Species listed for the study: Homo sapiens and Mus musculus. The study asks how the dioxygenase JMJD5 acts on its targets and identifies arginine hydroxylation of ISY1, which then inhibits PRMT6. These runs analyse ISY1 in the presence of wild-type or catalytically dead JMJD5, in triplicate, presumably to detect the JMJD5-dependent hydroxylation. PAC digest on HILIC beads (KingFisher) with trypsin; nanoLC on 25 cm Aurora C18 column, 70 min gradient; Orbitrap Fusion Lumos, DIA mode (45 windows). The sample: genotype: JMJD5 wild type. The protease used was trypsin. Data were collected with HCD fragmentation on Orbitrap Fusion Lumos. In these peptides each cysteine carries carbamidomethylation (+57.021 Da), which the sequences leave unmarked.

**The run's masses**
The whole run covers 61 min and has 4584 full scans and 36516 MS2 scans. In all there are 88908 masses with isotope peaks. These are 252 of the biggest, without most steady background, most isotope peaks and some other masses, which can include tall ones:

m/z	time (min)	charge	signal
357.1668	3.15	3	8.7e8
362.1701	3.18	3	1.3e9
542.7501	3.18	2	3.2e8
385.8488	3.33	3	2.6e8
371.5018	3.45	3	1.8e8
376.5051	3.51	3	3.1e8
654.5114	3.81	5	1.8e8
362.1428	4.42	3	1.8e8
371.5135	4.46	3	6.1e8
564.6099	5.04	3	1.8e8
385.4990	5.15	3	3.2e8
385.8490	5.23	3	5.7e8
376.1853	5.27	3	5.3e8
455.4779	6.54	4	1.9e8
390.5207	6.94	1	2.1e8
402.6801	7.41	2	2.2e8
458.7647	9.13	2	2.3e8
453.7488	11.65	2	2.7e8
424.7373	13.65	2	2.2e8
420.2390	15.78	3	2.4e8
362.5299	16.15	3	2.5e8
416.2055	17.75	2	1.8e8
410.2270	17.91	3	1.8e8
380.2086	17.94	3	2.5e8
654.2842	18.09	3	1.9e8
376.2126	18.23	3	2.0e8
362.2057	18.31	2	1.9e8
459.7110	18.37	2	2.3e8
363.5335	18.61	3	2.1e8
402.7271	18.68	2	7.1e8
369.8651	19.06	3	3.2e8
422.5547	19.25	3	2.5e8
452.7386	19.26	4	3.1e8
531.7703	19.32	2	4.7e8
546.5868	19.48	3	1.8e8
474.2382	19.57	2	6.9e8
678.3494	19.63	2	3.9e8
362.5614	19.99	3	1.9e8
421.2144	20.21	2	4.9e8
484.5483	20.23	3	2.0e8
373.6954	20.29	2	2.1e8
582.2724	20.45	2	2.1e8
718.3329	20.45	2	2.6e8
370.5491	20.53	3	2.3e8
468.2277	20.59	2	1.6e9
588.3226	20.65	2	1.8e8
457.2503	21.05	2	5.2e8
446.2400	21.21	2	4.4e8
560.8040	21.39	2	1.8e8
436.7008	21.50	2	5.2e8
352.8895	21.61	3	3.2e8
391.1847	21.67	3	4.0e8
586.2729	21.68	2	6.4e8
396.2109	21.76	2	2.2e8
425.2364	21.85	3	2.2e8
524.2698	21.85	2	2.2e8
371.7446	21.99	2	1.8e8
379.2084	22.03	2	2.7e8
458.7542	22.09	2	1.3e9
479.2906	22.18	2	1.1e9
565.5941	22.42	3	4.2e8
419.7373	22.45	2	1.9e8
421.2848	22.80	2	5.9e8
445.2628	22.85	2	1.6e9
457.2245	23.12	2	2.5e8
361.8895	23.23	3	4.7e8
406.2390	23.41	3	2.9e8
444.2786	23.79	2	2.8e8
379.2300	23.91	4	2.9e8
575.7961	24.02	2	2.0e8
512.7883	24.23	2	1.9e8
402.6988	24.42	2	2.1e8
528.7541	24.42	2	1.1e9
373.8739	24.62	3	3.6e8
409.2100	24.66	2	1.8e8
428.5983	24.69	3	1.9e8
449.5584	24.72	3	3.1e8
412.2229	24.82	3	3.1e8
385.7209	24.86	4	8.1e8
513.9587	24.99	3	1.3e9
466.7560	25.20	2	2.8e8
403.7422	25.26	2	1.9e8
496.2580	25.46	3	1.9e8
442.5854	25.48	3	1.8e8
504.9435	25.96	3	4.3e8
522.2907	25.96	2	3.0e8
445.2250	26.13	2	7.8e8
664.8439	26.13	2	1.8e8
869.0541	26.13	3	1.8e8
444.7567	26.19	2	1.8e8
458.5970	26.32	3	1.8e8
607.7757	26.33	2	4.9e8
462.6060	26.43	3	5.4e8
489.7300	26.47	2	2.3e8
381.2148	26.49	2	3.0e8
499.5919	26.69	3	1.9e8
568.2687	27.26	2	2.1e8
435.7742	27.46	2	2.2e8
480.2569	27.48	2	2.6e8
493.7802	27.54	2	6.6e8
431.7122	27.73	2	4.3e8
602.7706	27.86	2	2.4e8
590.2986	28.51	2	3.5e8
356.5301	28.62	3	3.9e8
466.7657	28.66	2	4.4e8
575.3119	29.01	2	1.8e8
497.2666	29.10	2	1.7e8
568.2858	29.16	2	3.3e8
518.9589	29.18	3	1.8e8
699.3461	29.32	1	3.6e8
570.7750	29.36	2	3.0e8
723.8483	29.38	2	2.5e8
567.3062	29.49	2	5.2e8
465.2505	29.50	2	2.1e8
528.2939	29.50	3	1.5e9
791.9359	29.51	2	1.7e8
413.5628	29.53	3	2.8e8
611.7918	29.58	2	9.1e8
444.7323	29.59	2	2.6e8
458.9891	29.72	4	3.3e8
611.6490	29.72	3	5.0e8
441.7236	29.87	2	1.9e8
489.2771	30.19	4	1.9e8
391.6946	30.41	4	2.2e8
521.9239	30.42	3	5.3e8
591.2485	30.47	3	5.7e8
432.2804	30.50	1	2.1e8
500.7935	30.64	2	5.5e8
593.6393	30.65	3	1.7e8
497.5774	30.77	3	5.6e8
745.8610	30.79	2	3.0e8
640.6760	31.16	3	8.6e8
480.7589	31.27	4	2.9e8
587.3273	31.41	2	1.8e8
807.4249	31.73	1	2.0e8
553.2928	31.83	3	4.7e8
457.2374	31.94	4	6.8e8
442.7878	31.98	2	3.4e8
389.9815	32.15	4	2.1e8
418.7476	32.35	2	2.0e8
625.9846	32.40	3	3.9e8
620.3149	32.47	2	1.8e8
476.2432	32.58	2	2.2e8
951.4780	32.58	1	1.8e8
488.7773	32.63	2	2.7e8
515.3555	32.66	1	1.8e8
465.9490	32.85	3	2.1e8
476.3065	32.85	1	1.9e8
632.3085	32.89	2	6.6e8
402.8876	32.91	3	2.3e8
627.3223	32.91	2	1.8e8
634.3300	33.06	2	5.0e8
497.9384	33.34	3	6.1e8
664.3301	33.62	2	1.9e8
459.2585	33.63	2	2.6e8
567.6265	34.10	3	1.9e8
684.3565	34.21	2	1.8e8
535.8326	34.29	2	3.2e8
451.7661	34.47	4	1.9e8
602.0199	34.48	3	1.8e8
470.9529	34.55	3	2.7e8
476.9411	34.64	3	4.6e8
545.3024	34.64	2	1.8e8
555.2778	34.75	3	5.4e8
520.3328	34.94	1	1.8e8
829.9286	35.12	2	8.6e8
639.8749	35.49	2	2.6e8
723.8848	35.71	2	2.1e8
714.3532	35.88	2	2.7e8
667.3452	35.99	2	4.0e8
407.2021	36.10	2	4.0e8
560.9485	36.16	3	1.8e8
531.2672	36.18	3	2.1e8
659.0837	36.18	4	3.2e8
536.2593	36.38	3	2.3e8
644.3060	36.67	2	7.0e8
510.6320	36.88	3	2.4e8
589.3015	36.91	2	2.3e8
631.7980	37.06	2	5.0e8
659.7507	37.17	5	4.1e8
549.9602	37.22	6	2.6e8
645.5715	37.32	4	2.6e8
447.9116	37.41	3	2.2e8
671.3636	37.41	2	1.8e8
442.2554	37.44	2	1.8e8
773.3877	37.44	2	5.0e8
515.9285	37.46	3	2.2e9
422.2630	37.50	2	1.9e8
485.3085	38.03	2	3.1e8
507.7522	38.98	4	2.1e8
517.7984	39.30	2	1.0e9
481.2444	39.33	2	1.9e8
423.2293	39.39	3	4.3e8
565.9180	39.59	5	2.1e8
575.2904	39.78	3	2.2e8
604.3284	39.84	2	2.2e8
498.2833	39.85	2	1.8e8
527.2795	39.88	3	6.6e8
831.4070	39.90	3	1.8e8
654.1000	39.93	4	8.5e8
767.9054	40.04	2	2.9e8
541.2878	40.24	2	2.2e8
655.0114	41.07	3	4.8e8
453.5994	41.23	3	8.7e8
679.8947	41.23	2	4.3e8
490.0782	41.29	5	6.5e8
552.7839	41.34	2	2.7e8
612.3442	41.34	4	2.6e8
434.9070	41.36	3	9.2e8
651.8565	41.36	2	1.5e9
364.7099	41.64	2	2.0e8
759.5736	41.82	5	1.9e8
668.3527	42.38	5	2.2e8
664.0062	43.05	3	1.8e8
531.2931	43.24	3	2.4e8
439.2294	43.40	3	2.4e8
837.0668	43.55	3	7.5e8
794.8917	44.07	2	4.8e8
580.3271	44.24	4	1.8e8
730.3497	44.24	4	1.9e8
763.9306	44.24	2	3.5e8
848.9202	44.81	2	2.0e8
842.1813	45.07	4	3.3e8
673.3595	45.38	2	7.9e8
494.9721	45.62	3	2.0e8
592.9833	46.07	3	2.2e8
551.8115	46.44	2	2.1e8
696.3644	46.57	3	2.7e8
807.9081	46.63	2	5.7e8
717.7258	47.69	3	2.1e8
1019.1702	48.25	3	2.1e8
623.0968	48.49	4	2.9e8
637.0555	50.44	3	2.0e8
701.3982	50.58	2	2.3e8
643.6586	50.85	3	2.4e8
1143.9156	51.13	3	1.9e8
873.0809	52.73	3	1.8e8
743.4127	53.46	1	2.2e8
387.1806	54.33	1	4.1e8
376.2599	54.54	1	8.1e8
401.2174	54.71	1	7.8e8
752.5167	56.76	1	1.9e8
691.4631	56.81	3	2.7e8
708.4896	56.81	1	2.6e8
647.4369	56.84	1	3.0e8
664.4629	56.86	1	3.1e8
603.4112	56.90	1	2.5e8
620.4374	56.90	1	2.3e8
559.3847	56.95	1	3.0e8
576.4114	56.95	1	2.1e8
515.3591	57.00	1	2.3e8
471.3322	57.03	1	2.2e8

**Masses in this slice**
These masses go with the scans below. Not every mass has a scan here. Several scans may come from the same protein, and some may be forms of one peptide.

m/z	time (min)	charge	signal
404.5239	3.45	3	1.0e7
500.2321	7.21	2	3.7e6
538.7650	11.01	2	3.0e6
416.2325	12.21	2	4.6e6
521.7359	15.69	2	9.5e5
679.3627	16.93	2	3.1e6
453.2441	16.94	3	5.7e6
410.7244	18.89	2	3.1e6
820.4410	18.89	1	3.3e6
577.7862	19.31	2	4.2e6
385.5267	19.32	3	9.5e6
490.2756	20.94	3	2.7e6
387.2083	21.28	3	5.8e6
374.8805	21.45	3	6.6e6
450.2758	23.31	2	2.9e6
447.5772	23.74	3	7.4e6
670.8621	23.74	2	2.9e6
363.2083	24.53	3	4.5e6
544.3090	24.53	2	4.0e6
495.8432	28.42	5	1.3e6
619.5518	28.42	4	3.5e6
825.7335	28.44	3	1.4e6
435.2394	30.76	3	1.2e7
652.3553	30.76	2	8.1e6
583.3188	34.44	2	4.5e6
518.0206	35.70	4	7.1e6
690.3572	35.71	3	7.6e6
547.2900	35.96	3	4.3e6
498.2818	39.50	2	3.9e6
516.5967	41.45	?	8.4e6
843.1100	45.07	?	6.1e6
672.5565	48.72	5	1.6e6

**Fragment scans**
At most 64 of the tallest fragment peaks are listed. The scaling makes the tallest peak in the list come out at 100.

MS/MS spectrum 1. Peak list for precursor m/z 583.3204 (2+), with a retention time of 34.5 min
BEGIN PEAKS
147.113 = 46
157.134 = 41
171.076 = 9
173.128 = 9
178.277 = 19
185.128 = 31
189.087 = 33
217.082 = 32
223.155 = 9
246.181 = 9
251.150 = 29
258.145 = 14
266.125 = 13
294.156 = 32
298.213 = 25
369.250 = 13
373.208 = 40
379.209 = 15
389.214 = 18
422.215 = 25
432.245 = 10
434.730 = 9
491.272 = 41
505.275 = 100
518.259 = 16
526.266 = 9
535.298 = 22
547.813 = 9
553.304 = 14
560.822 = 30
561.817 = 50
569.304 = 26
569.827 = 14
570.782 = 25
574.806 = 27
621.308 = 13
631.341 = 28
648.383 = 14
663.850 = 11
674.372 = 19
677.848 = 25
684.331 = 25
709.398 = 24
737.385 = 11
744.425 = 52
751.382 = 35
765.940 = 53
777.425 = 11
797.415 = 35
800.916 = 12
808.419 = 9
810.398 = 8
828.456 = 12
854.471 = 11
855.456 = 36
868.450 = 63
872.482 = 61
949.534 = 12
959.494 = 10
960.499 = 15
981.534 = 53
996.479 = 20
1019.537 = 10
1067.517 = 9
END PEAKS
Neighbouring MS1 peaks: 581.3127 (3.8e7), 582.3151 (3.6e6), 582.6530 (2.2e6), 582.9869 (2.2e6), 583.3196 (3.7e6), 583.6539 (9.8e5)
Best hit: (+43.01)-LHQLLENQK, 0.85
From: Uveal autoantigen with coiled-coil domains and ankyrin repeats (UACA, Q9BZF9)
Annotated peaks:
y1 147.113
y2-NH3 258.145
b2 294.156
int HQL 379.209
y3 389.214
b3 422.215
y8++ 505.275
y4 518.259
b4 535.298
prec-NH3++ 574.806
y5 631.341
b5 648.383
y6 744.425
b6 777.425
y7-H2O 854.471
y7-NH3 855.456
y7 872.482
b8 1019.537

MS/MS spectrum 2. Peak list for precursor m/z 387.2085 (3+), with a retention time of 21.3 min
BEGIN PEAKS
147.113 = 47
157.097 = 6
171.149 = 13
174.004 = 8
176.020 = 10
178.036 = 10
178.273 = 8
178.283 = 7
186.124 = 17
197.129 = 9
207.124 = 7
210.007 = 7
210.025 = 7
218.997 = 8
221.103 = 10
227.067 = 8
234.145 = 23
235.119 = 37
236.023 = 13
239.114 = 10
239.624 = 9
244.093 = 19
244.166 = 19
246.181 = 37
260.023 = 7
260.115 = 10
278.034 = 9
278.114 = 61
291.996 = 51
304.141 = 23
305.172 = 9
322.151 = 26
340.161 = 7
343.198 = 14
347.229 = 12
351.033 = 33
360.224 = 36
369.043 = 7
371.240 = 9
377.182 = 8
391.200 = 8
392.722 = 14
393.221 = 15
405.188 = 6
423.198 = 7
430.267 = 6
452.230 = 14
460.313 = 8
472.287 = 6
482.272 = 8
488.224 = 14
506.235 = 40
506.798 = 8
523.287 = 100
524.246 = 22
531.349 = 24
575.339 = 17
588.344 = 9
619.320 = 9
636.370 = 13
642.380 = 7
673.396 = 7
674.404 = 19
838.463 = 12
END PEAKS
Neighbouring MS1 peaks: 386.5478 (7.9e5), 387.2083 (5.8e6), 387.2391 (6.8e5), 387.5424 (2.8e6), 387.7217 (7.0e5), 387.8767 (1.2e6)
Best hit: SPHTTIYNVK, 0.99
From: ERI1 exoribonuclease 2 (ERI2, A8K979)
Annotated peaks:
y1 147.113
a2 157.097
y2 246.181
b3-H2O 304.141
b3 322.151
int HTT 340.161
y3-NH3 343.198
y3 360.224
int YNV 377.182
int IYN 391.200
b4-H2O 405.188
b4 423.198
b5-H2O 506.235
y4 523.287
b5 524.246
b6-H2O 619.320
y5 636.370
y7 838.463

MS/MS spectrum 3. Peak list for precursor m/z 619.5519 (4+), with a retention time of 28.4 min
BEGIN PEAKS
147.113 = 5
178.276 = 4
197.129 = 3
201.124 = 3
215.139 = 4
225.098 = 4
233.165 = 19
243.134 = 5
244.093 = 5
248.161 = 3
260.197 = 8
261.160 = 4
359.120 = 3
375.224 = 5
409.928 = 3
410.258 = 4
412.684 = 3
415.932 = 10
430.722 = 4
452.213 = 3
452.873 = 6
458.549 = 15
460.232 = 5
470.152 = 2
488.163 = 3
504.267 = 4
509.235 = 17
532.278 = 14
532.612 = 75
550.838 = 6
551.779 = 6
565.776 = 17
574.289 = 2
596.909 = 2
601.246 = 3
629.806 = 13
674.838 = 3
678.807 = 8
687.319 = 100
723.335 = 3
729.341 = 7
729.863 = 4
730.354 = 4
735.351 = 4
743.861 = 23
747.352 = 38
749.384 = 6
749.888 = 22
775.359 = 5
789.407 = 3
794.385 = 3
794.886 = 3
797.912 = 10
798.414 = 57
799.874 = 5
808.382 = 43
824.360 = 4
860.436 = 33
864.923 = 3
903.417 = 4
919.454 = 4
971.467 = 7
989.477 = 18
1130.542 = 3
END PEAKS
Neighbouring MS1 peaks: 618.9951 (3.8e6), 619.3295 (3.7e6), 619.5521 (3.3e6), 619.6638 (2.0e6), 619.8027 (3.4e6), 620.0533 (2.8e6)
Best hit: SHQREHQNIQDLEIENEDLK, 0.99
From: Uveal autoantigen with coiled-coil domains and ankyrin repeats (UACA, Q9BZF9)
Annotated peaks:
y1 147.113
int LE-CO 215.139
b2 225.098
int LE 243.134
int QD 244.093
y2 260.197
int NED 359.120
y3 375.224
y7++ 430.722
b7++ 452.213
b11+++ 458.549
int ENED 488.163
y4 504.267
b8++ 509.235
y9++ 551.779
b9++ 565.776
b10++ 629.806
b11-NH3++ 678.807
b11++ 687.319
y6-H2O 729.341
y12++ 729.863
b12-NH3++ 735.351
b12++ 743.861
y6 747.352
b6 775.359
b13-NH3++ 799.874
b13++ 808.382
y7 860.436
b14++ 864.923
b7 903.417
y15++ 919.454
y8-H2O 971.467
y8 989.477
b9 1130.542

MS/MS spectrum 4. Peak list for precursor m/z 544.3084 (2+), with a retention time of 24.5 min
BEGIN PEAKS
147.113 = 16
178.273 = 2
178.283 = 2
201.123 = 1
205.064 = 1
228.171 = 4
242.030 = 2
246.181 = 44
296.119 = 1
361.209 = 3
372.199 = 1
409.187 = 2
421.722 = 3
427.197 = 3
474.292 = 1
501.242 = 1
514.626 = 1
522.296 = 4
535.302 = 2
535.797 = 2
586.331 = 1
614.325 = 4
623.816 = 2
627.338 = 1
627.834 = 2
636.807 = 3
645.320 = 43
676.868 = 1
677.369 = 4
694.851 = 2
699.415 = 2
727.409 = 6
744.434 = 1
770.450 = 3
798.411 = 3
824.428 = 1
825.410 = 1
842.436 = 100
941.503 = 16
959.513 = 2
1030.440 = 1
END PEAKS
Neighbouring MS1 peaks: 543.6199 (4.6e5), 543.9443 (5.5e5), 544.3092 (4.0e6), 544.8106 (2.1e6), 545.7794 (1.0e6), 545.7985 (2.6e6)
Best hit: TNRELLDVK, 0.99
From: Uveal autoantigen with coiled-coil domains and ankyrin repeats (UACA, Q9BZF9)
Annotated peaks:
y1 147.113
y2-H2O 228.171
y2 246.181
y3 361.209
b3 372.199
b7++ 421.722
y4 474.292
b4 501.242
prec-H2O++ 535.302
prec-NH3++ 535.797
a5 586.331
b5 614.325
a6 699.415
b6 727.409
b7-H2O 824.428
b7-NH3 825.410
b7 842.436
b8 941.503

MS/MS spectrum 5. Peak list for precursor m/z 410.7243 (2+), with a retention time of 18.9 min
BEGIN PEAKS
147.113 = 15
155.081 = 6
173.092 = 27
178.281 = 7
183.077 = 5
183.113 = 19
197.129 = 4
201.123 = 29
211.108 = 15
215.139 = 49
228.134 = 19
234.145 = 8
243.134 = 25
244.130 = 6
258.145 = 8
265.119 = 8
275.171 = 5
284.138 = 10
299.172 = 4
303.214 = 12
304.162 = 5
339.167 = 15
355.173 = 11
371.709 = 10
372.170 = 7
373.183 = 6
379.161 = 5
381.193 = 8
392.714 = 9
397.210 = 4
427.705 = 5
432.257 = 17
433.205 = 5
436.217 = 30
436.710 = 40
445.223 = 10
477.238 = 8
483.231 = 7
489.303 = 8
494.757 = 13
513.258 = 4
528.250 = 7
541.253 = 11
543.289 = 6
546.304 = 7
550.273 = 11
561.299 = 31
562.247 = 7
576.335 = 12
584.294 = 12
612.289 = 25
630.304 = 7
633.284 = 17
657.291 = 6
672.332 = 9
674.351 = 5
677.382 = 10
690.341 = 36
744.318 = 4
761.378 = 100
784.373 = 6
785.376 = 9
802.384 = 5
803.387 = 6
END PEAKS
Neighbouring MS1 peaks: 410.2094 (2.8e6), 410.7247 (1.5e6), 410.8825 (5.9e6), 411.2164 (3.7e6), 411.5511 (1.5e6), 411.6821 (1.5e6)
Best hit: (+42.01)-TTSTLQK, 0.90
From: Vacuolar protein sorting-associated protein 4A (VPS4A, Q9UN37)
Annotated peaks:
y1 147.113
y2-NH3 258.145
y2 275.171
y4 489.303
y5 576.335
y6 677.382
Further peaks fit a co-eluting peptide: LEVQAEEERK [z=3] - b2 243.134, y2 303.214, y3 432.257, y4 561.299, y5 690.341, y6 761.378

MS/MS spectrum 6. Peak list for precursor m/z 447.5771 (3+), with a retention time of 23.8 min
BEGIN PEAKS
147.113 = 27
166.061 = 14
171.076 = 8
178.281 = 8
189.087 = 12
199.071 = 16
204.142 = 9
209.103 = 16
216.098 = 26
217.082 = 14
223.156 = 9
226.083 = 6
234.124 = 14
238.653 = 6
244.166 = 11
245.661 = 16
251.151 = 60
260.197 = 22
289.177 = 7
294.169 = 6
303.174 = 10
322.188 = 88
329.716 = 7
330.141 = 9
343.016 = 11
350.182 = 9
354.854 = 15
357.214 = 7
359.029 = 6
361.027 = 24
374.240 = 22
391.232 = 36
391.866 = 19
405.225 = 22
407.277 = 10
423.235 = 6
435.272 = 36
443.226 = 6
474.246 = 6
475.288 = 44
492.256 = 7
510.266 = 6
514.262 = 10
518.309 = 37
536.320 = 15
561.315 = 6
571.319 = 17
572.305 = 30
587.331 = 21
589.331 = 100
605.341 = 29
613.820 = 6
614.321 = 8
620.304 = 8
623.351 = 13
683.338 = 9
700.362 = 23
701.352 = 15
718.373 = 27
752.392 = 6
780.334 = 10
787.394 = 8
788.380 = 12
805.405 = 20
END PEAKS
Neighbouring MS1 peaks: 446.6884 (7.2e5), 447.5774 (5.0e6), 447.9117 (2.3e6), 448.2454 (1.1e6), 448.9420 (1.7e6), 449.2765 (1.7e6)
Best hit: IHALTSENTNLK, 0.99
From: Uveal autoantigen with coiled-coil domains and ankyrin repeats (UACA, Q9BZF9)
Annotated peaks:
y1 147.113
int TS-H2O 171.076
int TS 189.087
int SE-H2O 199.071
int HA 209.103
int NT 216.098
int SE 217.082
a2 223.156
b2 251.151
y2 260.197
b6-H2O++ 303.174
b3 322.188
int NTN 330.141
y3-NH3 357.214
y3 374.240
a4 407.277
int HALT 423.235
b4 435.272
int NTNL 443.226
y4 475.288
b5-H2O 518.309
b5 536.320
y5-H2O 571.319
y5-NH3 572.305
y5 589.331
b6-H2O 605.341
y11++ 614.321
b6 623.351
y6-H2O 700.362
y6-NH3 701.352
y6 718.373
b7 752.392
y7-H2O 787.394
y7-NH3 788.380
y7 805.405

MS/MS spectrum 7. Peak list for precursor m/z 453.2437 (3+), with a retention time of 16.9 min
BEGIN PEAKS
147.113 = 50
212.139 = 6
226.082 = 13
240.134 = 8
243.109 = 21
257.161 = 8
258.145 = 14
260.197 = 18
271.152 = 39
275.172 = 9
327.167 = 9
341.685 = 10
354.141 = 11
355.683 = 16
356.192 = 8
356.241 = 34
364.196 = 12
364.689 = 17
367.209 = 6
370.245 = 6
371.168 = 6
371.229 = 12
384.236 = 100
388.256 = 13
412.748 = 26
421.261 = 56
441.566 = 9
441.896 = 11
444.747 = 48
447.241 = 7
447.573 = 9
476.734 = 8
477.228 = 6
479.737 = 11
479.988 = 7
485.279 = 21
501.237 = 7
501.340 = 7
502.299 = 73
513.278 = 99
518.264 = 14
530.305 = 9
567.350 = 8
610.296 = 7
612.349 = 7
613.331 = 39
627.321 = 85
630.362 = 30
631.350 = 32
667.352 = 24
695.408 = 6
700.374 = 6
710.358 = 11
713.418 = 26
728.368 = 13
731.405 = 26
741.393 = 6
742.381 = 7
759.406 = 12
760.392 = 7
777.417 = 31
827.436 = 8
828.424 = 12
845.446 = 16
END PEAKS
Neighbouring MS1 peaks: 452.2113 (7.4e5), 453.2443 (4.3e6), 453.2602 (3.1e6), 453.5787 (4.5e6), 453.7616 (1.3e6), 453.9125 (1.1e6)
Best hit: RNLENTQNQIK, 0.99
From: Uveal autoantigen with coiled-coil domains and ankyrin repeats (UACA, Q9BZF9)
Annotated peaks:
y1 147.113
int QN 243.109
y2 260.197
b2 271.152
b6-H2O++ 355.683
int NQI 356.192
a3 356.241
b6++ 364.689
b3-NH3 367.209
y3-H2O 370.245
int QNQ 371.168
y3-NH3 371.229
b3 384.236
y3 388.256
prec-H2O+++ 447.241
prec-NH3+++ 447.573
b8-H2O++ 476.734
b8-NH3++ 477.228
y4 502.299
b4 513.278
b5-NH3 610.296
y5-NH3 613.331
b5 627.321
y5 630.362
a6 700.374
b6-H2O 710.358
b6 728.368
y6 731.405
y7-H2O 827.436
y7-NH3 828.424
y7 845.446
Further peaks fit a co-eluting peptide: KM(+15.99)ELLQK [z=2] - y2 275.172, y4 501.340, b4 518.264, b5 631.350, b6 759.406, y6 777.417

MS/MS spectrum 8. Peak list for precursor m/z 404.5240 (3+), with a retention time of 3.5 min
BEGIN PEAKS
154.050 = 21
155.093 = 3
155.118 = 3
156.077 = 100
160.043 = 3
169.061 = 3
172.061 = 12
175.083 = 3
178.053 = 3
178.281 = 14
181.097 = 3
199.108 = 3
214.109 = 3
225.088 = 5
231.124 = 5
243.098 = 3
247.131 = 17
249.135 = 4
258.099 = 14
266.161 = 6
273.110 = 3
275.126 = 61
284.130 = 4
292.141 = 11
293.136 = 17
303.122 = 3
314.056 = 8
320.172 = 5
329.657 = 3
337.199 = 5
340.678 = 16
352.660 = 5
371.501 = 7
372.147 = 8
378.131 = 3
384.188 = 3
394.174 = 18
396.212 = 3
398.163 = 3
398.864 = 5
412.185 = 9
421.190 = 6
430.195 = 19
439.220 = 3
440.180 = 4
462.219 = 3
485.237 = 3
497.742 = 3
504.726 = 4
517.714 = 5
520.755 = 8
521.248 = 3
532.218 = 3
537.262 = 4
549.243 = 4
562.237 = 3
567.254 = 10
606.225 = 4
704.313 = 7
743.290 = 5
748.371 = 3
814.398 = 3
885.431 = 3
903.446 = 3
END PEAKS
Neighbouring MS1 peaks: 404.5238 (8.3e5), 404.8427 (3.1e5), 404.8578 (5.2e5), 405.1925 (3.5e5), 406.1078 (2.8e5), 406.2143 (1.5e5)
Best hit: no reliable match

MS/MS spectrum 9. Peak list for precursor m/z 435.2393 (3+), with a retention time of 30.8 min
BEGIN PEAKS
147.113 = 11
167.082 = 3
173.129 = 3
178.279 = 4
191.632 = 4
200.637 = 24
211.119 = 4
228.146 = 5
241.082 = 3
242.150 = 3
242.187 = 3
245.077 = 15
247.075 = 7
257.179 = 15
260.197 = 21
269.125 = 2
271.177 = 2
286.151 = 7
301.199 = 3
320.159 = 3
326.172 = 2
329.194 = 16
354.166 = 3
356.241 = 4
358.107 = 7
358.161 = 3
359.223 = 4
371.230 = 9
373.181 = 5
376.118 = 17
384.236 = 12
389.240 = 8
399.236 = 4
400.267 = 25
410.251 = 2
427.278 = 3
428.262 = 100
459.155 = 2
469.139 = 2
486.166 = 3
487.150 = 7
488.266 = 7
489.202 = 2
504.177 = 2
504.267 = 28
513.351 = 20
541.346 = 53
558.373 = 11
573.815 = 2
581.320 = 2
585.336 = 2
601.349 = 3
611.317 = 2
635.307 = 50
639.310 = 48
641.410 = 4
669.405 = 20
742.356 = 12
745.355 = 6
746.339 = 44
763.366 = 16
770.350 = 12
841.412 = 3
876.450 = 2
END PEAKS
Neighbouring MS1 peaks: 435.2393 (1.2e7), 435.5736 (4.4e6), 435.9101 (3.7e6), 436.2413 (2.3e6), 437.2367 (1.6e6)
Best hit: ARTVLQMDELK, 0.99
From: Exosome RNA helicase MTR4 (MTREX, P42285)
Annotated peaks:
y1 147.113
b2-NH3 211.119
b2 228.146
int LQ 242.150
y2-H2O 242.187
int DE 245.077
int MD 247.075
y2 260.197
b5++ 271.177
a3 301.199
b3 329.194
int MDE-H2O 358.107
int DEL 358.161
y3-H2O 371.230
y6-H2O++ 373.181
int MDE 376.118
y3 389.240
a4 400.267
b4-H2O 410.251
b4 428.262
y8++ 488.266
int MDEL 489.202
int QMDE 504.177
y4 504.267
a5 513.351
b5 541.346
y5 635.307
a6 641.410
b6 669.405
y6-H2O 745.355
y6-NH3 746.339
y6 763.366
y7 876.450

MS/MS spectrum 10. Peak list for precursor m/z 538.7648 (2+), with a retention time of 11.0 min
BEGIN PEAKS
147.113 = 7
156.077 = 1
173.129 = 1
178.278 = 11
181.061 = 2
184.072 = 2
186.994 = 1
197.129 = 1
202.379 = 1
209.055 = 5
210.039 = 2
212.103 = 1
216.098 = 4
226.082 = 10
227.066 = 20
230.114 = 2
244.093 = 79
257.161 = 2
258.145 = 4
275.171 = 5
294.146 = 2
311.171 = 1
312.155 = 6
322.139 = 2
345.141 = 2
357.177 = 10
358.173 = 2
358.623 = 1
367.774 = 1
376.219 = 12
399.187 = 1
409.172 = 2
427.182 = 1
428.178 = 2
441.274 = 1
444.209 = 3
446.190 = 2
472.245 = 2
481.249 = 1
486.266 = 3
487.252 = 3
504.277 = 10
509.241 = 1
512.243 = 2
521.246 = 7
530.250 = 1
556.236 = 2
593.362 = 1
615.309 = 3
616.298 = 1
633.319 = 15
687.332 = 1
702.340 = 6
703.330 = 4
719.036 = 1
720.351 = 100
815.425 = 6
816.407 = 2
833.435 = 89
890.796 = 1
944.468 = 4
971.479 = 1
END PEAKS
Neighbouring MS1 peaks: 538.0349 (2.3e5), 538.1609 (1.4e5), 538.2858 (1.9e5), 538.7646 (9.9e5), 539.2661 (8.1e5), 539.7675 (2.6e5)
Best hit: DQLSEQTQK, 0.99
From: Uveal autoantigen with coiled-coil domains and ankyrin repeats (UACA, Q9BZF9)
Annotated peaks:
y1 147.113
int QT-H2O 212.103
a2 216.098
b2-H2O 226.082
b2-NH3 227.066
int QT 230.114
b2 244.093
y2-H2O 257.161
y2-NH3 258.145
y2 275.171
int SEQ 345.141
b3 357.177
int QTQ 358.173
y3 376.219
b4-NH3 427.182
b4 444.209
int SEQT 446.190
y8-H2O++ 472.245
y8++ 481.249
y4-H2O 486.266
y4-NH3 487.252
y4 504.277
prec-NH3++ 530.250
y5-H2O 615.309
y5-NH3 616.298
y5 633.319
y6-H2O 702.340
y6-NH3 703.330
y6 720.351
y7-H2O 815.425
y7-NH3 816.407
y7 833.435
y8-NH3 944.468

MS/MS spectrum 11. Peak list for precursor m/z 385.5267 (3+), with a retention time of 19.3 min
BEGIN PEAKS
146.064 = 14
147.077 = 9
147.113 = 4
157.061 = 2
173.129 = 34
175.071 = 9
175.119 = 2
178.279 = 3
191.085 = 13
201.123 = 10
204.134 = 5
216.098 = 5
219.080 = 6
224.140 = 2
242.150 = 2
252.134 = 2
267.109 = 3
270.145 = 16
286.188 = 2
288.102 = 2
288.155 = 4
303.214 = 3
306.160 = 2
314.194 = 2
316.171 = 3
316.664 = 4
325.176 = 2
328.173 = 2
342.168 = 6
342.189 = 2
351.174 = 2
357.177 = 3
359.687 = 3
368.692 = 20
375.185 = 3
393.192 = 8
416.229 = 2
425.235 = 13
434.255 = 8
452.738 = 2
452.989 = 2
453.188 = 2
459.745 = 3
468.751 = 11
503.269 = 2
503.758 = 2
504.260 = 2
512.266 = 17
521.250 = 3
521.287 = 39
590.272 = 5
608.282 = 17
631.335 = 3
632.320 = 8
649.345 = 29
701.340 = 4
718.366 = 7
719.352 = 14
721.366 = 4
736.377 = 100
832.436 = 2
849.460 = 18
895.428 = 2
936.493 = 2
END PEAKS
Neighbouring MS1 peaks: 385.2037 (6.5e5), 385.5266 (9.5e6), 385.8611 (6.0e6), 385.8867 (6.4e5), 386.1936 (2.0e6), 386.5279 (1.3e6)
Best hit: MSSLSQSMRK, 0.99
From: Uveal autoantigen with coiled-coil domains and ankyrin repeats (UACA, Q9BZF9)
Annotated peaks:
int SS-CO 147.077
y1 147.113
int SS-H2O 157.061
int SL-CO 173.129
int SS 175.071
a2 191.085
int SL 201.123
int SQ 216.098
b2 219.080
int SSL-H2O 270.145
y2-NH3 286.188
b3-H2O 288.102
int SSL 288.155
y2 303.214
y5-H2O++ 316.171
y5-NH3++ 316.664
y5++ 325.176
y6-H2O++ 359.687
y6++ 368.692
int SSLS 375.185
y7-H2O++ 416.229
y7++ 425.235
y3 434.255
y8-H2O++ 459.745
y8++ 468.751
y9-NH3++ 503.758
y4-NH3 504.260
y9++ 512.266
y4 521.287
y5-H2O 631.335
y5-NH3 632.320
y5 649.345
y6-H2O 718.366
y6-NH3 719.352
y6 736.377
y7-NH3 832.436
y7 849.460
y8 936.493

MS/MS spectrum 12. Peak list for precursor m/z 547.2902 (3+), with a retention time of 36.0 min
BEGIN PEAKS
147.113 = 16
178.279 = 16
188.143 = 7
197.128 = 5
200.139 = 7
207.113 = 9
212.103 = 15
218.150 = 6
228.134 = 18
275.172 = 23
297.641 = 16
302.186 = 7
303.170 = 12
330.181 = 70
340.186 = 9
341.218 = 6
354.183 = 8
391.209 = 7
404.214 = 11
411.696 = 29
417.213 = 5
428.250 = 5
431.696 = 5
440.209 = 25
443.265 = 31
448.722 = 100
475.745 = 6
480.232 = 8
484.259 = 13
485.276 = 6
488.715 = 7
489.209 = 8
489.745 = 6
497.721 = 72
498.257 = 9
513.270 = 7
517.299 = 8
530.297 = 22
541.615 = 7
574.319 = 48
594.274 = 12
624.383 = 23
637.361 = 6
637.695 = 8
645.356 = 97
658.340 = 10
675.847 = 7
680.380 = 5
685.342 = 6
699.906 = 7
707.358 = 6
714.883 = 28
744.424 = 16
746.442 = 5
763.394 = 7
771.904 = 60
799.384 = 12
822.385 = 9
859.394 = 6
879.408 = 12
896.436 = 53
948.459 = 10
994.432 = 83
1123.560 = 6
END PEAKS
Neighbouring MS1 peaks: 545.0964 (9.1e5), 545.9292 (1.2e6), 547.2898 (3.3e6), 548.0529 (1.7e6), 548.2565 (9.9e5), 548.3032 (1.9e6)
Best hit: PNIRWNDVAGLEGAK, 0.99
From: Vacuolar protein sorting-associated protein 4A (VPS4A, Q9UN37)
Annotated peaks:
y1 147.113
y2-H2O 200.139
b2 212.103
y2 218.150
int NI 228.134
y3 275.172
int VAGL 341.218
b6++ 391.209
y4 404.214
b7-NH3++ 440.209
b7++ 448.722
b8-NH3++ 489.745
b8++ 498.257
y5 517.299
prec-NH3+++ 541.615
y6 574.319
y7 645.356
y12++ 658.340
y13++ 714.883
y8 744.424
b6-H2O 763.394
y14++ 771.904
b7-NH3 879.408
b7 896.436
b10 1123.560

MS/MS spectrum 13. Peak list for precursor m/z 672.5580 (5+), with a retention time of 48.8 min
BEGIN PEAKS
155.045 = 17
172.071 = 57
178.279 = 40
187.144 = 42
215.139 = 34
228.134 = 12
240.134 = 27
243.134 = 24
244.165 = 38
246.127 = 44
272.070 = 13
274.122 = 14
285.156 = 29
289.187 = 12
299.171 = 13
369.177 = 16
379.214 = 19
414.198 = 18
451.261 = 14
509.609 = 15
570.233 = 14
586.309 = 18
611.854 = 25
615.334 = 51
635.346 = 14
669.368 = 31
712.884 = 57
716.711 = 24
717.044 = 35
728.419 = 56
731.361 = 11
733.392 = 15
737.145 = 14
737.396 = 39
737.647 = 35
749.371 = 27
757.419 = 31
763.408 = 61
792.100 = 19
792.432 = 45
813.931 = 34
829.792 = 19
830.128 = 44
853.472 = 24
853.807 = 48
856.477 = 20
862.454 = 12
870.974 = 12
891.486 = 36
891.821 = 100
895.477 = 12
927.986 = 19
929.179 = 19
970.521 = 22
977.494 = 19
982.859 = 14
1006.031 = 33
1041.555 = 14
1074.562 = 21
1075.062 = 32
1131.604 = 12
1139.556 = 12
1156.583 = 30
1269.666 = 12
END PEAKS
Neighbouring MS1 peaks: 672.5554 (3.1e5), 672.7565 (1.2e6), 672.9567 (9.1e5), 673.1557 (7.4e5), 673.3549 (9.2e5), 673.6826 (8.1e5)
Best hit: GNLECLNAILIHGVDITTSDTAGRNALHLAAK, 0.99
From: Uveal autoantigen with coiled-coil domains and ankyrin repeats (UACA, Q9BZF9)
Annotated peaks:
b2-NH3 155.045
b2 172.071
b3 285.156
y3 289.187
int LNA 299.171
b4 414.198
y12++ 611.854
y13++ 669.368
y14++ 712.884
y21+++ 716.711
y21+++ iso1 717.044
y15++ 763.408
y23+++ 792.100
y23+++ iso1 792.432
y16++ 813.931
y24+++ 829.792
y24+++ iso1 830.128
y25+++ 853.472
y25+++ iso1 853.807
y26+++ 891.486
y26+++ iso1 891.821
y18++ 927.986
y27+++ 929.179
y20++ 1006.031
y21++ 1074.562
y21++ iso1 1075.062

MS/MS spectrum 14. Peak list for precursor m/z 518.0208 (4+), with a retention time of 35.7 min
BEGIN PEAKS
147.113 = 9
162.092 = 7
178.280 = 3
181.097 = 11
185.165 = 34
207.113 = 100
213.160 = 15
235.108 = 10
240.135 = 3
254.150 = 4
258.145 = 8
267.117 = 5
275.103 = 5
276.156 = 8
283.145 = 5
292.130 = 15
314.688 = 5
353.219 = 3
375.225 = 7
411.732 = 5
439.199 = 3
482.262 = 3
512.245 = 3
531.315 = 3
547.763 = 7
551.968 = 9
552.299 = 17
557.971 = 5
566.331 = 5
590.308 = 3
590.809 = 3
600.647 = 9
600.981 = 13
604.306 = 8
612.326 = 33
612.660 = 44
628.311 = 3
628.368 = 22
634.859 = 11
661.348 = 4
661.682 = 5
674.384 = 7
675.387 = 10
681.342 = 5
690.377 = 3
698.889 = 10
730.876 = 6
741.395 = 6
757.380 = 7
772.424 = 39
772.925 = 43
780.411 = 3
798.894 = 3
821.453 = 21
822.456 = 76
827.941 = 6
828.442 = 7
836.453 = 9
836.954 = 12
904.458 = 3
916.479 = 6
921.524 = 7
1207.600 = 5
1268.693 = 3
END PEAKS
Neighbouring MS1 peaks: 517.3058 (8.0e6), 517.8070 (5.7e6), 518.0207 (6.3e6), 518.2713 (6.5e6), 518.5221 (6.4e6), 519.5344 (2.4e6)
Best hit: SFYQFQHYRAIPGVVEK, 0.99
From: Exosome RNA helicase MTR4 (MTREX, P42285)
Annotated peaks:
y1 147.113
a2 207.113
b2 235.108
int PGV 254.150
y2-H2O 258.145
y2 276.156
y6++ 314.688
int PGVV 353.219
y3 375.225
int FYQ 439.199
int PGVVE 482.262
y5 531.315
y14+++ 557.971
y10++ 566.331
y15+++ 612.326
y15+++ iso1 612.660
y6 628.368
y11++ 634.859
y16+++ 661.348
y16+++ iso1 661.682
y12-NH3++ 690.377
y12++ 698.889
y13++ 772.424
y13++ iso1 772.925
y14-NH3++ 827.941
y14-NH3++ iso1 828.442
y14++ 836.453
y14++ iso1 836.954

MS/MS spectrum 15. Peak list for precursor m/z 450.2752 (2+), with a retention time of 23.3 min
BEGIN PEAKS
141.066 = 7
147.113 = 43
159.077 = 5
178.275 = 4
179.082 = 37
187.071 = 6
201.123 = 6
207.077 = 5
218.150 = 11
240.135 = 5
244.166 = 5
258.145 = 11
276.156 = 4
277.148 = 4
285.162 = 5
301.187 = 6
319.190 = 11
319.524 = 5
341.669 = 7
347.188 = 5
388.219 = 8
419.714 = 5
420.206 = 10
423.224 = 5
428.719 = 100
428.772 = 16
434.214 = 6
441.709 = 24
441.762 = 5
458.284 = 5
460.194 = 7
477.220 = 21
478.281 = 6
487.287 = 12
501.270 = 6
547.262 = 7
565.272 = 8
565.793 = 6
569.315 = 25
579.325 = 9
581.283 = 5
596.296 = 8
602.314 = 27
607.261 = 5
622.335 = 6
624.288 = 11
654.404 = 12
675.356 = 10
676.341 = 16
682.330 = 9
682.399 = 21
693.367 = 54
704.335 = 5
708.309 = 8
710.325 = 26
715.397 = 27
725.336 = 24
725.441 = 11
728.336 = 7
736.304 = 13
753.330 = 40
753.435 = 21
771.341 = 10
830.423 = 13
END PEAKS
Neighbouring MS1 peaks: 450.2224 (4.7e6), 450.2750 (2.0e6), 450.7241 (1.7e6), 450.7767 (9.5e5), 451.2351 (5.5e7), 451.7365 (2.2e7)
Best hit: RGVGAGAIAK, 0.50 or (+43.01)-IRQQLAK, 0.05
Annotated peaks, assuming the first:
y1 147.113
y2-NH3 201.123
y2 218.150
b7-H2O++ 276.156
b7++ 285.162
prec-NH3++ 441.762
b7 569.315
a8 654.404
b8 682.399
a9 725.441
b9 753.435

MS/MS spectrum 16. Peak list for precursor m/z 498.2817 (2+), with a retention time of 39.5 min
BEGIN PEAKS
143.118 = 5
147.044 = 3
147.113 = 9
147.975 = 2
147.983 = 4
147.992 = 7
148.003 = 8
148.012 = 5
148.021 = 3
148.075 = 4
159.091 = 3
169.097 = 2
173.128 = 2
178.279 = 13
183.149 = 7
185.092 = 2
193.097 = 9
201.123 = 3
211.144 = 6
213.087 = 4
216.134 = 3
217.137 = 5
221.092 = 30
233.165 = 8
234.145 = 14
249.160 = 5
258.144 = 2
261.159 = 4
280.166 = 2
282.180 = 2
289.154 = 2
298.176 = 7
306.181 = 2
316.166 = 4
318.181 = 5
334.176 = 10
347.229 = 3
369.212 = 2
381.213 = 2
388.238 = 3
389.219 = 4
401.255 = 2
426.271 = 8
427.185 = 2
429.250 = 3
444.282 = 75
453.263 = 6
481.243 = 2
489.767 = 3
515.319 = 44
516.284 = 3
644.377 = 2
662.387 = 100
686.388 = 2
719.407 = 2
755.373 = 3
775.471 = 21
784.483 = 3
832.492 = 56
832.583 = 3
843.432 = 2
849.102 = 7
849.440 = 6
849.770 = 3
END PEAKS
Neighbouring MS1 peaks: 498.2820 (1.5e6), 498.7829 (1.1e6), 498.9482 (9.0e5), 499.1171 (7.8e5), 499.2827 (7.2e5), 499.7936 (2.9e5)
Best hit: YGIFAPLSK, 0.99
From: CAP-Gly domain-containing linker protein 4 (CLIP4, Q8N3C7)
Annotated peaks:
y1 147.113
int AP 169.097
int LS-CO 173.128
int PL-CO 183.149
a2 193.097
int LS 201.123
int PL 211.144
y2-H2O 216.134
b2 221.092
int IF-CO 233.165
y2 234.145
y5-H2O++ 249.160
int IF 261.159
int PLS-H2O 280.166
int APL 282.180
int PLS 298.176
a3 306.181
b3-H2O 316.166
int GIF 318.181
b3 334.176
y3 347.229
int APLS 369.212
y7++ 388.238
int GIFA 389.219
y4-H2O 426.271
int IFAP 429.250
y4 444.282
b4 481.243
prec-NH3++ 489.767
y5 515.319
y6-H2O 644.377
y6 662.387
y7 775.471
y8 832.492

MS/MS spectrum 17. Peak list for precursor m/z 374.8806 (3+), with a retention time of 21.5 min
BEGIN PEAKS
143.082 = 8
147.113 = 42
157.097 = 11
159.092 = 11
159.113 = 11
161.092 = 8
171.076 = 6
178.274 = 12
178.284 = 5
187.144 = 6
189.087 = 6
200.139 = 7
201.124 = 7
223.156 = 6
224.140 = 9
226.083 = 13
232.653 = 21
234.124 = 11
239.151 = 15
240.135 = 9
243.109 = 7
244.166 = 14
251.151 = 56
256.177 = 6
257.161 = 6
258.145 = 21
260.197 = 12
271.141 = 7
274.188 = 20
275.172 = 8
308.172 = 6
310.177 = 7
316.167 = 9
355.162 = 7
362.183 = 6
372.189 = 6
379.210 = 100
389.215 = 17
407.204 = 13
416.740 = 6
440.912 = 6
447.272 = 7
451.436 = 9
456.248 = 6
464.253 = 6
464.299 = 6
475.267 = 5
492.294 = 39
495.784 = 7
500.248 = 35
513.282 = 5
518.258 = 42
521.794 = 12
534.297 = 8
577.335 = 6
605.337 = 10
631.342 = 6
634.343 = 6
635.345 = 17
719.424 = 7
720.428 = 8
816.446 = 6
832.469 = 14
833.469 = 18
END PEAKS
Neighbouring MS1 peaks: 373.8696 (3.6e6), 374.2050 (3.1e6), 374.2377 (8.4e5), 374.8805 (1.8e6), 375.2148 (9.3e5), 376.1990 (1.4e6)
Compared with scan 1, this peptide measures about 43.01 Da lighter. Shared peaks include scan 1's y1, y3, y4 and y5. Shifted by that mass: that scan's b2 to 251.151, b3 to 379.210, b4 to 492.294.
Best hit: LHQLLENQK, 0.99
From: Uveal autoantigen with coiled-coil domains and ankyrin repeats (UACA, Q9BZF9)
Annotated peaks:
y1 147.113
a2 223.156
int NQ 243.109
b2 251.151
y2-H2O 257.161
y2-NH3 258.145
y2 275.172
b3-NH3 362.183
y3-NH3 372.189
b3 379.210
y3 389.215
a4 464.299
b4-NH3 475.267
b4 492.294
y4-H2O 500.248
y4 518.258
y5 631.342

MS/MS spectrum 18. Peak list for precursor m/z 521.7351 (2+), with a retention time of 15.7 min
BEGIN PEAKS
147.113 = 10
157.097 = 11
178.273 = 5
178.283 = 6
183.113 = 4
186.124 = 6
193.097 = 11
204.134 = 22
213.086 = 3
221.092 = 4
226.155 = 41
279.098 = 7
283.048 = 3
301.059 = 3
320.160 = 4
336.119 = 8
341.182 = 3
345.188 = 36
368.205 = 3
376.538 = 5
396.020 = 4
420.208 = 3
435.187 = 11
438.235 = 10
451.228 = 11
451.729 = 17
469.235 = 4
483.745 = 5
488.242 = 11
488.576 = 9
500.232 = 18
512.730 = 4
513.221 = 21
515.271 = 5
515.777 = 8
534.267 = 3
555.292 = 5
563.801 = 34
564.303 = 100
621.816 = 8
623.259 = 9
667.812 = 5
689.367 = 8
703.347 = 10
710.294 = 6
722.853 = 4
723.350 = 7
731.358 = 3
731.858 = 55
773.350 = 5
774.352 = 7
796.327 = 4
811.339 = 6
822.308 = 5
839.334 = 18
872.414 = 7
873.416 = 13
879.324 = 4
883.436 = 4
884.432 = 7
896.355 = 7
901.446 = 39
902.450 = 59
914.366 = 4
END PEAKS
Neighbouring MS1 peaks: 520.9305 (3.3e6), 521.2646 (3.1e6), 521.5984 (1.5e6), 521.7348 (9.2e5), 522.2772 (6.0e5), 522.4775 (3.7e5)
Best hit: no peptide assigned

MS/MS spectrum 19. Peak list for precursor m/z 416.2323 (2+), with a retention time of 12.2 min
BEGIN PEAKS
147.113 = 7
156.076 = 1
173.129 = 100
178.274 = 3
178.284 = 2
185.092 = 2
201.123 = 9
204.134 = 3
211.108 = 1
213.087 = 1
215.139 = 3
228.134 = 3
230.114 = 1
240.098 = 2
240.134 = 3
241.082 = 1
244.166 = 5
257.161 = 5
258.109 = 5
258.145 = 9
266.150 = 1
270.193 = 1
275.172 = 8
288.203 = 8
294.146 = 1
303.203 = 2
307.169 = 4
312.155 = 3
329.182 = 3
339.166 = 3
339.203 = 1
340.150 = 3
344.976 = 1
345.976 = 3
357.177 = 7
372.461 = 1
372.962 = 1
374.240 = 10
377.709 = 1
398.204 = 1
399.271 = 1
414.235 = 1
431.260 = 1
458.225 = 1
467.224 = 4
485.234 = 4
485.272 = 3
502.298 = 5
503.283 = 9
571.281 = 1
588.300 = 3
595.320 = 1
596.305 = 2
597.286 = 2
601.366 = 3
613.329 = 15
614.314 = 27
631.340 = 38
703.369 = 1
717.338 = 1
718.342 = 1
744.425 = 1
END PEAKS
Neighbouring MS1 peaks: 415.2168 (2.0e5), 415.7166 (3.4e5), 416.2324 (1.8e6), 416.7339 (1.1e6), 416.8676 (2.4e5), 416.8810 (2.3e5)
Best hit: SIQEVQK, 0.99
From: Exosome RNA helicase MTR4 (MTREX, P42285)
Annotated peaks:
y1 147.113
a2 173.129
b2 201.123
int VQ 228.134
int QE-CO 230.114
int QE-H2O 240.098
y2-H2O 257.161
int QE 258.109
y2-NH3 258.145
y2 275.172
y5-H2O++ 307.169
b3-NH3 312.155
b3 329.182
int QEV-H2O 339.166
int QEV 357.177
y3 374.240
b4 458.225
int QEVQ 485.234
y4-H2O 485.272
y4 503.283
y5-H2O 613.329
y5-NH3 614.314
y5 631.340
y6 744.425

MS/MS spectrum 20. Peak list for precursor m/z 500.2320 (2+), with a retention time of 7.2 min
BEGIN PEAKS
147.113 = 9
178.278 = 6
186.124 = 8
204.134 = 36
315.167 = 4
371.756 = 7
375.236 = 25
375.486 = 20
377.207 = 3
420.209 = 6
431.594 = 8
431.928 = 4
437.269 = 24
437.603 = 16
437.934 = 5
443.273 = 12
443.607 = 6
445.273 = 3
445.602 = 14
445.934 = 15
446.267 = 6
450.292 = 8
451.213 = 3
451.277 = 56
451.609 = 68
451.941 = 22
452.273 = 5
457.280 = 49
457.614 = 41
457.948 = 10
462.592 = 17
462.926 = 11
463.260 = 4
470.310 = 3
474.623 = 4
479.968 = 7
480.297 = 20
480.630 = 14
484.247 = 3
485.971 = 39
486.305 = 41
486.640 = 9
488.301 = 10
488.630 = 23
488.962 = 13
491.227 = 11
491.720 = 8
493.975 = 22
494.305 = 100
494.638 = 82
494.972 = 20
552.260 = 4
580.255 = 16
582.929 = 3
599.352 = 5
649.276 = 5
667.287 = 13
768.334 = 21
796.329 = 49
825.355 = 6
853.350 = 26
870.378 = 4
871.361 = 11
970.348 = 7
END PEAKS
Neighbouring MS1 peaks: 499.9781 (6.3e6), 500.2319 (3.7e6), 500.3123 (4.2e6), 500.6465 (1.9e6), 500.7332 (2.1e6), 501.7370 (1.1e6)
Best hit: RMYESEGK, 0.99
From: Uveal autoantigen with coiled-coil domains and ankyrin repeats (UACA, Q9BZF9)
Annotated peaks:
y1 147.113
y2-H2O 186.124
y2 204.134
y3-H2O 315.167
y4 420.209
b3 451.213
prec-H2O++ 491.227
prec-NH3++ 491.720
a4 552.260
b4 580.255
b5-H2O 649.276
b5 667.287
a6 768.334
b6 796.329
a7 825.355
b7 853.350

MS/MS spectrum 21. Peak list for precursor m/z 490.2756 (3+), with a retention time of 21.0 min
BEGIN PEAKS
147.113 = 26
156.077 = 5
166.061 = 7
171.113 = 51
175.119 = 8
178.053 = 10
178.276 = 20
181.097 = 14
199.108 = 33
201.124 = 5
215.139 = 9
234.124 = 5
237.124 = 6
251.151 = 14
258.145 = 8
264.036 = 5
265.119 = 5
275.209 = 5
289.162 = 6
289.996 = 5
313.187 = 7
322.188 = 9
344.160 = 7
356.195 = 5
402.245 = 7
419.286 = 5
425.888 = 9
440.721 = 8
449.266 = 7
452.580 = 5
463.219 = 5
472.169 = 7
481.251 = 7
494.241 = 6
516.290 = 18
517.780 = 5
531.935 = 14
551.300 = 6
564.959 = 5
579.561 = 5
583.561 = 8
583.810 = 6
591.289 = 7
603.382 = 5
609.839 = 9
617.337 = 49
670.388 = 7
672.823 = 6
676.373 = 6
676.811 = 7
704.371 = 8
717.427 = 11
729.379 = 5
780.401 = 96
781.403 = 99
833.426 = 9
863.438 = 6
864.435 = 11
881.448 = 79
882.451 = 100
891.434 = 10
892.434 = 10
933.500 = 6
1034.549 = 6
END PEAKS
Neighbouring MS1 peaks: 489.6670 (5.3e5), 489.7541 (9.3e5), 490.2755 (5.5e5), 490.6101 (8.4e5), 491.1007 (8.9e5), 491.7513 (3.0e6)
Compared with scan 6, this peptide measures about 128.10 Da heavier. Shared peaks include scan 6's b2, b3 and y1. Moved by the same mass: scan 6's y4 to 603.382 (y5 here), y5 to 717.427 (y6 here), y7 to 933.500 (y8 here).
Best hit: IHALTSENTNLKK, 0.90
From: Uveal autoantigen with coiled-coil domains and ankyrin repeats (UACA, Q9BZF9)
Annotated peaks:
y1 147.113
b2 251.151
y2 275.209
b3 322.188
y12+++ 452.580
y9++ 517.780
y5 603.382
y11++ 609.839
y6 717.427
y8 933.500
y9 1034.549

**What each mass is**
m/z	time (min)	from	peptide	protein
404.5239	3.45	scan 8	unassigned	-
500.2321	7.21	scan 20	RMYESEGK	UACA
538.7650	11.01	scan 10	DQLSEQTQK	UACA
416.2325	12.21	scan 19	SIQEVQK	MTREX
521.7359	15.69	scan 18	unassigned	-
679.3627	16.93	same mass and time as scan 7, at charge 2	RNLENTQNQIK	UACA
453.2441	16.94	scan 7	RNLENTQNQIK	UACA
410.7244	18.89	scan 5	(+42.01)-TTSTLQK	VPS4A
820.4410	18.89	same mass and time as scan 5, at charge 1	(+42.01)-TTSTLQK	VPS4A
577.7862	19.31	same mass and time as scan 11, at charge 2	MSSLSQSMRK	UACA
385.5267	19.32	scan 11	MSSLSQSMRK	UACA
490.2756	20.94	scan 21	IHALTSENTNLKK	UACA
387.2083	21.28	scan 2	SPHTTIYNVK	ERI2
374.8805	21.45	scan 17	LHQLLENQK	UACA
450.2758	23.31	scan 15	RGVGAGAIAK (only a guess)	-
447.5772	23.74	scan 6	IHALTSENTNLK	UACA
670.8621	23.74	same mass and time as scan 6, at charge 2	IHALTSENTNLK	UACA
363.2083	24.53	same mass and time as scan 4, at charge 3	TNRELLDVK	UACA
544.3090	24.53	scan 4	TNRELLDVK	UACA
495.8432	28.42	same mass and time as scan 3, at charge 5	SHQREHQNIQDLEIENEDLK	UACA
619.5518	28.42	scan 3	SHQREHQNIQDLEIENEDLK	UACA
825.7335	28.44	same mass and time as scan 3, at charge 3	SHQREHQNIQDLEIENEDLK	UACA
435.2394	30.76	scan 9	ARTVLQMDELK	MTREX
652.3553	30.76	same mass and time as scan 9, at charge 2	ARTVLQMDELK	MTREX
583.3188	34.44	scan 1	(+43.01)-LHQLLENQK	UACA
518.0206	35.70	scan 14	SFYQFQHYRAIPGVVEK	MTREX
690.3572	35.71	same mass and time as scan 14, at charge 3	SFYQFQHYRAIPGVVEK	MTREX
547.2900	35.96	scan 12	PNIRWNDVAGLEGAK	VPS4A
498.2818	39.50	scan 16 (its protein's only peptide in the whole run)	YGIFAPLSK	CLIP4 (rests on one peptide)
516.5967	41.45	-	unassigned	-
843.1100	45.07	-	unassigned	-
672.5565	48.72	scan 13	GNLECLNAILIHGVDITTSDTAGRNALHLAAK	UACA

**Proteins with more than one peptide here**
- Scans 1, 3, 4, 6, 7, 10, 11, 13, 17, 20 and 21: 10 peptides of Uveal autoantigen with coiled-coil domains and ankyrin repeats (UACA, Q9BZF9). These scans cover residues 79-110, 288-307, 505-512, 841-853, 879-887, 909-919, 932-941, 1007-1015 and 1152-1160 of its 1416 residues.
- Scans 5 and 12: 2 peptides of Vacuolar protein sorting-associated protein 4A (VPS4A, Q9UN37). These scans cover residues 2-8 and 122-136 of its 437 residues.
- Scans 9, 14 and 19: 3 peptides of Exosome RNA helicase MTR4 (MTREX, P42285). These scans cover residues 588-604, 762-768 and 842-852 of its 1042 residues.